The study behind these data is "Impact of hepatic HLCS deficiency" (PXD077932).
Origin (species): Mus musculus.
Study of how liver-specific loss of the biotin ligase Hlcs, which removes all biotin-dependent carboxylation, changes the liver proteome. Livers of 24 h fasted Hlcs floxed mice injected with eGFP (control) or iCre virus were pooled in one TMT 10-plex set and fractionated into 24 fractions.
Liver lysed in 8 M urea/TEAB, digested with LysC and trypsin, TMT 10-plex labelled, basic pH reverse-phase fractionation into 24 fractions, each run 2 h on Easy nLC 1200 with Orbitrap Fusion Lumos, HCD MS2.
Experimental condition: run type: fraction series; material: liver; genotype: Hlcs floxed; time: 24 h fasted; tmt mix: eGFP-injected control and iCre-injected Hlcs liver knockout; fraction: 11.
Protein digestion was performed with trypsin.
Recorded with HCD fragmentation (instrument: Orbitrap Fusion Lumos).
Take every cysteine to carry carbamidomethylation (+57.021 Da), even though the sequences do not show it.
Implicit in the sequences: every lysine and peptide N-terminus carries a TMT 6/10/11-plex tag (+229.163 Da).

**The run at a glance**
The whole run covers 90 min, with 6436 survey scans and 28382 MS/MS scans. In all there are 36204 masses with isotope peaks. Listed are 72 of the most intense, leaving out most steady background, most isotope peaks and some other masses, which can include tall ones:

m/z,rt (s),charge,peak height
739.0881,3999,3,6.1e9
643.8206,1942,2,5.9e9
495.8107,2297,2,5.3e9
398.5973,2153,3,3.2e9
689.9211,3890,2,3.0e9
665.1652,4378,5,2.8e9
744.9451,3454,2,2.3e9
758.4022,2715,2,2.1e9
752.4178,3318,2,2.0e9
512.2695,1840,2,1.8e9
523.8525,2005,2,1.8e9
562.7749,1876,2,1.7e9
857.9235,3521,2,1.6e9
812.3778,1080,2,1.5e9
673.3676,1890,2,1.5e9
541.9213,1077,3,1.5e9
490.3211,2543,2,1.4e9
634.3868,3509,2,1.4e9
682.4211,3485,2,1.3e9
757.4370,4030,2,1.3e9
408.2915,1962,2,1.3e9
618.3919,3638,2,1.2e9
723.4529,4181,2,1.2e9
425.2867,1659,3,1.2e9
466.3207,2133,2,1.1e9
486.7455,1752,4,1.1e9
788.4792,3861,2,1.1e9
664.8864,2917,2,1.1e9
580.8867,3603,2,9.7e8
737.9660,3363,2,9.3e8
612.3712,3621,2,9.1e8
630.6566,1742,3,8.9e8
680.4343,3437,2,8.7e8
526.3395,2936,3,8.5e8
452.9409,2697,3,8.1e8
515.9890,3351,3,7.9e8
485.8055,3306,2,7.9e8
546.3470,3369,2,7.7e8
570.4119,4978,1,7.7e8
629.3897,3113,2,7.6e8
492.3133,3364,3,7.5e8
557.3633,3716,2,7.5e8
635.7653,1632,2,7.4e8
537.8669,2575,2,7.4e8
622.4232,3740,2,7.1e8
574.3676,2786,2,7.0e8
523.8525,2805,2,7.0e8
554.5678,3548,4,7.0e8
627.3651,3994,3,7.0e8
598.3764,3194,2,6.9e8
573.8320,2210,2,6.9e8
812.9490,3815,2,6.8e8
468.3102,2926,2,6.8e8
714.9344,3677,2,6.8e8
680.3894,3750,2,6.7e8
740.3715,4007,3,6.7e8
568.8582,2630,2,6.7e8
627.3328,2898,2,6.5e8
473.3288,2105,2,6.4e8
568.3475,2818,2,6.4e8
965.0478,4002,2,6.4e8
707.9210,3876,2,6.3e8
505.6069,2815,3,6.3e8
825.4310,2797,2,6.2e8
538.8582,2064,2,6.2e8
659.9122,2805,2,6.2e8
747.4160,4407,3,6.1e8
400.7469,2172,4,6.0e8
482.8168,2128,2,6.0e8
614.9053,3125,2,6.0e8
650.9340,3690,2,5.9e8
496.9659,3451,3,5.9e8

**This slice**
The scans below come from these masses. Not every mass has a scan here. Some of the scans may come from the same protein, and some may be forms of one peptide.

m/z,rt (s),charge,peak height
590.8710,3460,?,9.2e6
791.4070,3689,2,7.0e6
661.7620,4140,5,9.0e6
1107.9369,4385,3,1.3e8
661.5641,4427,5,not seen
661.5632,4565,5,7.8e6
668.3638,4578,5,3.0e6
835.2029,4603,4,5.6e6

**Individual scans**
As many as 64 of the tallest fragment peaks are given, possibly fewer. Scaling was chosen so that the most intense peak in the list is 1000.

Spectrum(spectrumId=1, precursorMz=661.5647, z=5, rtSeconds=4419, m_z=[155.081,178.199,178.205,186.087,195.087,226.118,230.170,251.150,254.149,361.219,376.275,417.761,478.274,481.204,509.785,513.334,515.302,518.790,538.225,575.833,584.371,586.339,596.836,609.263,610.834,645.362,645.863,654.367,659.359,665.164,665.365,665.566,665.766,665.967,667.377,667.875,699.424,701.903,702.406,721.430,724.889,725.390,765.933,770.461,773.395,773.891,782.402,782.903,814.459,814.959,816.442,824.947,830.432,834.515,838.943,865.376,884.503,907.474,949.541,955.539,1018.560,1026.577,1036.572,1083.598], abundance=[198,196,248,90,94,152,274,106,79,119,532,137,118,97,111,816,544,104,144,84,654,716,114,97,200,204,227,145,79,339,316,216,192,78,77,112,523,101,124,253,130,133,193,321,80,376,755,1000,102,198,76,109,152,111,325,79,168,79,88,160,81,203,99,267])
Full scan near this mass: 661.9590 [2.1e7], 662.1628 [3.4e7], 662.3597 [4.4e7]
ID: VADALANAAGHLDDLPGALS(-18.01)ALSDLHAHK
Confidence in the match: 70%
Also possible: VADALANAAGHLDDLPGALSALS(-18.01)DLHAHK (15%)
Marked peaks for the leading candidate:
376.275,y1 +K
513.334,y2 +H
584.371,y3 +A
721.430,y4 +H
361.219,y4++
834.515,y5 +L
417.761,y5++
949.541,y6 +D
1036.572,y7 +S
518.790,y7++
645.362,y10++ +S(-18.01)AL
701.903,y11++ +L
765.933,y13++ +GA
814.459,y14++ +P
515.302,b3 +VAD
586.339,b4 +A
699.424,b5 +L
770.461,b6 +A
884.503,b7 +N
955.539,b8 +A
1026.577,b9 +A
1083.598,b10 +G
610.834,b11++ +H
667.377,b12++ +L
724.889,b13++ +D
782.402,b14++ +D
838.943,b15++ +L
907.474,b26+++
1018.560,y7-H2O
509.785,y7-H2O++
773.395,b14-H2O++
773.891,b14-NH3++
830.432,b15-NH3++
155.081,int(PG)
186.087,int(AN)
195.087,int(GH)
226.118,int(PGA)
251.150,int(HL)
254.149,int(ALS(-18.01))
481.204,int(HLDD)
230.170,cleaved tag
645.863,y10++ M+1
667.875,b12++ M+1
702.406,y11++ M+1
725.390,b13++ M+1
782.903,b14++ M+1
814.959,y14++ M+1

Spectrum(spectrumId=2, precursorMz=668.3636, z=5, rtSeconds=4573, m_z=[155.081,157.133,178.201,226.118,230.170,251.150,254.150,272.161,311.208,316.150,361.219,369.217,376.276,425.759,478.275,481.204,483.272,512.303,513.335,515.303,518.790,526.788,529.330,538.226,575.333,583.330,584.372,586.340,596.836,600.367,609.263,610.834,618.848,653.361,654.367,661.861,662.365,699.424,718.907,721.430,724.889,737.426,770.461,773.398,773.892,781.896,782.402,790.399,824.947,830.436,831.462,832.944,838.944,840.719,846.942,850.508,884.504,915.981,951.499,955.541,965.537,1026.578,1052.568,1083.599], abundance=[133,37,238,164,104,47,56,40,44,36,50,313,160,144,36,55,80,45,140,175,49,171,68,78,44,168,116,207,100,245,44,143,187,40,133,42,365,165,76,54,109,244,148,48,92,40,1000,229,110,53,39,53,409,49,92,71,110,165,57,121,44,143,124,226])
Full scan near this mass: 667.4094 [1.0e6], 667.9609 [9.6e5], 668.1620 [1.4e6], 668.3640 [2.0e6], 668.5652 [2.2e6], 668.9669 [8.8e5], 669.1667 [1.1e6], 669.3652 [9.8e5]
ID: VADALANAAGHLDDLPGALSALSDLHAH(+15.99)K
Confidence in the match: 35%
Also possible: VADALANAAGHLDDLPGALSALSDLH(+15.99)AHK (35%)
Marked peaks for the leading candidate:
376.276,y1 +K
529.330,y2 +H(+15.99)
600.367,y3 +A
737.426,y4 +H
369.217,y4++
850.508,y5 +L
425.759,y5++
965.537,y6 +D
483.272,y6++
1052.568,y7 +S
526.788,y7++
583.330,y8++ +L
618.848,y9++ +A
662.365,y10++ +S
718.907,y11++ +L
831.462,y14++ +PGA
515.303,b3 +VAD
586.340,b4 +A
699.424,b5 +L
770.461,b6 +A
884.504,b7 +N
955.541,b8 +A
1026.578,b9 +A
1083.599,b10 +G
610.834,b11++ +H
724.889,b13++ +LD
782.402,b14++ +D
838.944,b15++ +L
915.981,b17++ +PG
951.499,b18++ +A
512.303,y2-NH3
653.361,y10-H2O++
773.398,b14-H2O++
773.892,b14-NH3++
830.436,b15-NH3++
155.081,int(PG)
226.118,int(PGA)
251.150,int(HL)
254.150,int(ALS-H2O)
272.161,int(ALS)
316.150,int(LSD)
481.204,int(HLDD)
230.170,cleaved tag

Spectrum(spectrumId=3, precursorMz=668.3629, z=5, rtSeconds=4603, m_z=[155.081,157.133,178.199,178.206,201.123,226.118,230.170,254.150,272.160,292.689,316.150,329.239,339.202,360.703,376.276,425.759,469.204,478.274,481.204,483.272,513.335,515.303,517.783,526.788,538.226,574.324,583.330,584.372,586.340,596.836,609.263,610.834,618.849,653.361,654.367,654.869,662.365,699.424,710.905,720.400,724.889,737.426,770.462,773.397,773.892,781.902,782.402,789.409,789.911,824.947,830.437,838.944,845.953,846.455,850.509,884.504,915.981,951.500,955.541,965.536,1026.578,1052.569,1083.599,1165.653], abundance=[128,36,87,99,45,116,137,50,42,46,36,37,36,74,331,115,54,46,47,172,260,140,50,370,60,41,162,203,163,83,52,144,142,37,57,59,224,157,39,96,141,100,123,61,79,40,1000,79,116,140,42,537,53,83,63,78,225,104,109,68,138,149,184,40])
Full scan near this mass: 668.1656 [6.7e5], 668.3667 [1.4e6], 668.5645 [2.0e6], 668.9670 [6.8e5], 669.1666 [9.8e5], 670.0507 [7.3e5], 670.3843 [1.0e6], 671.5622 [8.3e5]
ID: VADALANAAGHLDDLPGALSALSDLH(+15.99)AHK
Confidence in the match: 90%
Marked peaks:
376.276,y1 +K
513.335,y2 +H
584.372,y3 +A
292.689,y3++
737.426,y4 +H(+15.99)
850.509,y5 +L
425.759,y5++
965.536,y6 +D
483.272,y6++
1052.569,y7 +S
526.788,y7++
1165.653,y8 +L
583.330,y8++
618.849,y9++ +A
662.365,y10++ +S
329.239,b1 +V
515.303,b3 +AD
586.340,b4 +A
699.424,b5 +L
770.462,b6 +A
884.504,b7 +N
955.541,b8 +A
1026.578,b9 +A
1083.599,b10 +G
610.834,b11++ +H
724.889,b13++ +LD
782.402,b14++ +D
838.944,b15++ +L
915.981,b17++ +PG
951.500,b18++ +A
720.400,y4-NH3
360.703,y4-NH3++
517.783,y7-H2O++
574.324,y8-H2O++
653.361,y10-H2O++
773.397,b14-H2O++
773.892,b14-NH3++
830.437,b15-NH3++
155.081,int(PG)
201.123,int(LS)
226.118,int(PGA)
254.150,int(ALS-H2O)
272.160,int(ALS)
316.150,int(LSD)
339.202,int(LPGA)
469.204,int(SDLH(+15.99))
481.204,int(HLDD)
230.170,cleaved tag

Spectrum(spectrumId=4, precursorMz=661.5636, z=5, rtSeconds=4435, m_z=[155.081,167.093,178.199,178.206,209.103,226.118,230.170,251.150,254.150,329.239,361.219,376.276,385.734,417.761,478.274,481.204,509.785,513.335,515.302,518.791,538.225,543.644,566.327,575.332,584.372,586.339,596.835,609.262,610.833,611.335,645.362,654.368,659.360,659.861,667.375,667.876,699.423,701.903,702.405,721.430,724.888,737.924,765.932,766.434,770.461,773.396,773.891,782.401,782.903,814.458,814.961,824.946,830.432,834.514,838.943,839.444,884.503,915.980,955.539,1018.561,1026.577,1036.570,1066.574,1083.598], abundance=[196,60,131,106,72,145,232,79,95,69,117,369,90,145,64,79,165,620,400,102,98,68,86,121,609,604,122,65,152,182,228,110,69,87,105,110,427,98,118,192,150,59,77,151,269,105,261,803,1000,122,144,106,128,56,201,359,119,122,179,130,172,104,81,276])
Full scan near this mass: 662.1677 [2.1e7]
ID: no confident match

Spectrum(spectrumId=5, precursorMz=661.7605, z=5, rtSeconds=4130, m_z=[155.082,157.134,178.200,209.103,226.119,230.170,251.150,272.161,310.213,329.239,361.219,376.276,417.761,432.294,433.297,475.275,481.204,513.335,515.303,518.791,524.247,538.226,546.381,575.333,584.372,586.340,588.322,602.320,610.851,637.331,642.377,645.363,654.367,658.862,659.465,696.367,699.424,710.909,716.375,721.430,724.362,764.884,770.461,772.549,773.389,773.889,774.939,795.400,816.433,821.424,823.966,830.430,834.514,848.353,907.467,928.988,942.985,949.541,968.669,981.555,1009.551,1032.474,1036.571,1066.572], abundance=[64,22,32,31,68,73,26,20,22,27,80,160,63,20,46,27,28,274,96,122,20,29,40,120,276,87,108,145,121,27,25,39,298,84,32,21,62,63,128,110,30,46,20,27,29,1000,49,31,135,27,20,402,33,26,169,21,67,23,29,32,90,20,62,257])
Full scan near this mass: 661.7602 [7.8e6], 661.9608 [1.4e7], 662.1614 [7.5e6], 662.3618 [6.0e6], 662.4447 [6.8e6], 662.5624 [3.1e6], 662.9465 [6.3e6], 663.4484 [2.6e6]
Against scan 3, the neutral mass is about 33.01 Da lighter. The peaks in common include scan 3's b1, b3, b4, b5, b6, y1, y2 and y3.
ID: VADALAN(-17.03)AAGHLDDLPGALSALSDLHAHK
Confidence in the match: 70%
Marked peaks:
376.276,y1 +K
513.335,y2 +H
584.372,y3 +A
721.430,y4 +H
361.219,y4++
834.514,y5 +L
417.761,y5++
949.541,y6 +D
475.275,y6++
1036.571,y7 +S
518.791,y7++
575.333,y8++ +L
610.851,y9++ +A
654.367,y10++ +S
710.909,y11++ +L
774.939,y13++ +GA
329.239,b1 +V
515.303,b3 +AD
586.340,b4 +A
699.424,b5 +L
770.461,b6 +A
1009.551,b9 +N(-17.03)AA
1066.572,b10 +G
602.320,b11++ +H
658.862,b12++ +L
716.375,b13++ +D
773.889,b14++ +D
830.430,b15++ +L
907.467,b17++ +PG
942.985,b18++ +A
645.363,y10-H2O++
764.884,b14-H2O++
821.424,b15-H2O++
981.555,a9
155.082,int(PG)
209.103,int(HA)
226.119,int(PGA)
251.150,int(HL)
272.161,int(ALS)
481.204,int(HLDD)
230.170,cleaved tag

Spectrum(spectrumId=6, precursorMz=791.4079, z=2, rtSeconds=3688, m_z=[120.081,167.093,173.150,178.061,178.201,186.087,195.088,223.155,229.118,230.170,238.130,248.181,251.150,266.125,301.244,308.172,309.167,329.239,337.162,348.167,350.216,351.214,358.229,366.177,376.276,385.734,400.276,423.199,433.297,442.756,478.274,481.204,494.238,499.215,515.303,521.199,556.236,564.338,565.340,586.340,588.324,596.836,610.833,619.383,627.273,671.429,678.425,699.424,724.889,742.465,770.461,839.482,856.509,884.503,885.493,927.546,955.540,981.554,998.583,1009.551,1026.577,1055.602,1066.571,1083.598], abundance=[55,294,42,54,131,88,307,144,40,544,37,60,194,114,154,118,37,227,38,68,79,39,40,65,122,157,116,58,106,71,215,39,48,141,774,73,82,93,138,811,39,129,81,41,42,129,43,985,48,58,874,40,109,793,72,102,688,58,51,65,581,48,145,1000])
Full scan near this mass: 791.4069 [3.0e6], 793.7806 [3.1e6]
Compared with scan 3, the neutral mass is about 1755.98 Da lighter. The peaks in common include that scan's b5, b6, b7, b8, b9, b10, b11++ and b13++.
ID: VADALANAAGHLDD
Confidence in the match: 99%
Marked peaks:
499.215,y4
556.236,y5 +G
627.273,y6 +A
329.239,b1 +V
400.276,b2 +A
515.303,b3 +D
586.340,b4 +A
699.424,b5 +L
770.461,b6 +A
884.503,b7 +N
955.540,b8 +A
1026.577,b9 +A
1083.598,b10 +G
610.833,b11++ +H
724.889,b13++ +LD
481.204,y4-H2O
1009.551,b9-NH3
1066.571,b10-NH3
301.244,a1
671.429,a5
742.465,a6
856.509,a7
927.546,a8
998.583,a9
1055.602,a10
167.093,int(GH-CO)
186.087,int(AN)
195.088,int(GH)
223.155,int(HL-CO)
229.118,int(LD)
251.150,int(HL)
266.125,int(AGH)
308.172,int(GHL)
337.162,int(AAGH)
366.177,int(HLD)
423.199,int(GHLD)
230.170,cleaved tag

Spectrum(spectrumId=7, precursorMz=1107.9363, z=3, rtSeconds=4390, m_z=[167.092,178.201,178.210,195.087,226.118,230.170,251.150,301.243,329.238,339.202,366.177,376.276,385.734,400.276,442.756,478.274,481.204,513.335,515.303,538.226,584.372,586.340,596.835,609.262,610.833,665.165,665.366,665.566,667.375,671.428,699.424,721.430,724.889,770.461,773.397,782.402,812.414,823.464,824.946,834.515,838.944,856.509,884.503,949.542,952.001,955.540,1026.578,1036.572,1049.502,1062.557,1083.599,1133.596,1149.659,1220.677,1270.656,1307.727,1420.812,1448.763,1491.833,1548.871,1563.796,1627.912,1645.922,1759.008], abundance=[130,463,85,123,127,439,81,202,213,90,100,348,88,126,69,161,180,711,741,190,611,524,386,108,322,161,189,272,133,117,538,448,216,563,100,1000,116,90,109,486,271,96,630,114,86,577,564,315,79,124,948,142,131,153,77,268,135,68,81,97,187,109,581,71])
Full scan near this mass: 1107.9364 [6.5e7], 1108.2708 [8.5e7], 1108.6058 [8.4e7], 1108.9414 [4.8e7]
Compared with scan 3, the neutral mass is about 15.99 Da lighter. Recurring here: scan 3's b10, b11++, b13++, b14++, b15++, y1, y2 and y3. Moved by the same mass: scan 3's y4 to 721.430, y5 to 834.515, y6 to 949.542, y7 to 1036.572, y8 to 1149.659.
ID: VADALANAAGHLDDLPGALSALSDLHAHK
Confidence in the match: 99%
Marked peaks:
376.276,y1 +K
513.335,y2 +H
584.372,y3 +A
721.430,y4 +H
834.515,y5 +L
949.542,y6 +D
1036.572,y7 +S
1149.659,y8 +L
1307.727,y10 +SA
1420.812,y11 +L
1548.871,y13 +GA
1645.922,y14 +P
823.464,y14++
1759.008,y15 +L
329.238,b1 +V
400.276,b2 +A
515.303,b3 +D
586.340,b4 +A
699.424,b5 +L
770.461,b6 +A
884.503,b7 +N
955.540,b8 +A
1026.578,b9 +A
1083.599,b10 +G
610.833,b11++ +H
667.375,b12++ +L
1448.763,b13 +D
724.889,b13++
1563.796,b14 +D
782.402,b14++
838.944,b15++ +L
1627.912,y14-H2O
773.397,b14-H2O++
301.243,a1
671.428,a5
856.509,a7
167.092,int(GH-CO)
195.087,int(GH)
226.118,int(PGA)
251.150,int(HL)
339.202,int(LPGA)
366.177,int(HLD)
481.204,int(HLDD)
230.170,cleaved tag

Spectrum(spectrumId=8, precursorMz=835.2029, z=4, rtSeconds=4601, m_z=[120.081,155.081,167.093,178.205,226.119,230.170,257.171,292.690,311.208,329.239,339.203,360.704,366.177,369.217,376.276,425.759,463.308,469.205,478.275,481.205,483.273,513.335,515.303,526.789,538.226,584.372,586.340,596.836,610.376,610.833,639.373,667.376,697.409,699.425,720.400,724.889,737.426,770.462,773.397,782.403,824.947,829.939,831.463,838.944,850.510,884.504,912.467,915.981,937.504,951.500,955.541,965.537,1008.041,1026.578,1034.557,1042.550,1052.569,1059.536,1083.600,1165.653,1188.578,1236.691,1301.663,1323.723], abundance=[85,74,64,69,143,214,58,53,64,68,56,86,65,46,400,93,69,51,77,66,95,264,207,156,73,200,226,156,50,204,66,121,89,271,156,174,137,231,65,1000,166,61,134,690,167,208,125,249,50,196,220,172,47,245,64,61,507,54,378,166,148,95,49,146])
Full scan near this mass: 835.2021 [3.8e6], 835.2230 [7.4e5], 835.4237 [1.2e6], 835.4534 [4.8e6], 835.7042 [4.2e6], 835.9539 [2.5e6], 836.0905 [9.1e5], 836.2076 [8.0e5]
Same neutral mass as scan 3, in a different charge state and at about the same time. The peaks in common include scan 3's y4, y5, y5++, y6, y6++, y7, y7++ and y8.
ID: VADALANAAGHLDDLPGALSALSDLH(+15.99)AHK
Confidence in the match: 90%
Marked peaks:
376.276,y1 +K
513.335,y2 +H
257.171,y2++
584.372,y3 +A
292.690,y3++
737.426,y4 +H(+15.99)
369.217,y4++
850.510,y5 +L
425.759,y5++
965.537,y6 +D
483.273,y6++
1052.569,y7 +S
526.789,y7++
1165.653,y8 +L
1236.691,y9 +A
1323.723,y10 +S
831.463,y14++
329.239,b1 +V
515.303,b3 +AD
586.340,b4 +A
699.425,b5 +L
770.462,b6 +A
884.504,b7 +N
955.541,b8 +A
1026.578,b9 +A
1083.600,b10 +G
610.833,b11++ +H
667.376,b12++ +L
724.889,b13++ +D
782.403,b14++ +D
838.944,b15++ +L
915.981,b17++ +PG
951.500,b18++ +A
1008.041,b19++ +L
720.400,y4-NH3
360.704,y4-NH3++
1034.557,y7-H2O
773.397,b14-H2O++
829.939,b15-H2O++
1042.550,b20-H2O++
155.081,int(PG)
226.119,int(PGA)
339.203,int(LPGA)
366.177,int(HLD)
469.205,int(SDLH(+15.99))
481.205,int(HLDD)
230.170,cleaved tag

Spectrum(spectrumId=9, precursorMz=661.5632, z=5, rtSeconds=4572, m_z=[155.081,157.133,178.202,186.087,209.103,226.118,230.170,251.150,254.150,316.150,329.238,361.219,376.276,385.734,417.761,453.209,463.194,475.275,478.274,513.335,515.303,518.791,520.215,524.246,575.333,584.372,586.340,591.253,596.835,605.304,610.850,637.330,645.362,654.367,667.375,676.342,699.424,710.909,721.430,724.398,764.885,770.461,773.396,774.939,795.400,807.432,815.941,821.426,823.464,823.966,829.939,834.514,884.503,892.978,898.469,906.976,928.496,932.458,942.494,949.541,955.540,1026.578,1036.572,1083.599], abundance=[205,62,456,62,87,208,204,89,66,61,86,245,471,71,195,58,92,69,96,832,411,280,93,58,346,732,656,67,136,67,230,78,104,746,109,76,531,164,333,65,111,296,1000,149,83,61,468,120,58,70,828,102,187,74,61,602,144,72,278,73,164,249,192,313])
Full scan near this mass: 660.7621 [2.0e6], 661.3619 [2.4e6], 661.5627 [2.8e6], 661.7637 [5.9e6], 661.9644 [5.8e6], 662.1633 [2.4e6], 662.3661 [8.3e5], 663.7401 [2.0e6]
ID: VADALANAAGHLD(-18.01)DLPGALSALSDLHAHK
Confidence in the match: 45%
Also possible: VADALANAAGHLDD(-18.01)LPGALSALSDLHAHK (45%)
Marked peaks for the leading candidate:
376.276,y1 +K
513.335,y2 +H
584.372,y3 +A
721.430,y4 +H
361.219,y4++
834.514,y5 +L
417.761,y5++
949.541,y6 +D
475.275,y6++
1036.572,y7 +S
518.791,y7++
575.333,y8++ +L
610.850,y9++ +A
654.367,y10++ +S
710.909,y11++ +L
774.939,y13++ +GA
823.464,y14++ +P
807.432,y22+++
329.238,b1 +V
515.303,b3 +AD
586.340,b4 +A
699.424,b5 +L
770.461,b6 +A
884.503,b7 +N
955.540,b8 +A
1026.578,b9 +A
1083.599,b10 +G
667.375,b12++ +HL
773.396,b14++ +D(-18.01)D
829.939,b15++ +L
906.976,b17++ +PG
942.494,b18++ +A
645.362,y10-H2O++
764.885,b14-NH3++
821.426,b15-NH3++
898.469,b17-NH3++
155.081,int(PG)
186.087,int(AN)
209.103,int(HA)
226.118,int(PGA)
251.150,int(HL)
316.150,int(LSD)
453.209,int(SDLH)
463.194,int(HLD(-18.01)D)
230.170,cleaved tag
823.966,y14++ M+1

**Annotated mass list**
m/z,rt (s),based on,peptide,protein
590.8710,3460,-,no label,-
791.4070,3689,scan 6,VADALANAAGHLDD,a variant or close relative of Hba
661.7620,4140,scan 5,VADALAN(-17.03)AAGHLDDLPGALSALSDLHAHK (uncertain),"a variant or close relative of Hba, if the peptide is right"
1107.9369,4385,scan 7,VADALANAAGHLDDLPGALSALSDLHAHK,a variant or close relative of Hba
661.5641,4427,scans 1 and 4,VADALANAAGHLDDLPGALS(-18.01)ALSDLHAHK (site uncertain),a variant or close relative of Hba
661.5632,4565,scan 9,VADALANAAGHLD(-18.01)DLPGALSALSDLHAHK (site uncertain),a variant or close relative of Hba
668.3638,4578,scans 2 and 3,VADALANAAGHLDDLPGALSALSDLH(+15.99)AHK,a variant or close relative of Hba
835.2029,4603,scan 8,VADALANAAGHLDDLPGALSALSDLH(+15.99)AHK,a variant or close relative of Hba

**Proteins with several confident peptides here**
- Scans 1, 3, 6, 7, 8 and 9: 2 peptides of Hemoglobin subunit alpha (Hba, P01942) or of its close relatives. Scans 2 and 5 may belong here too.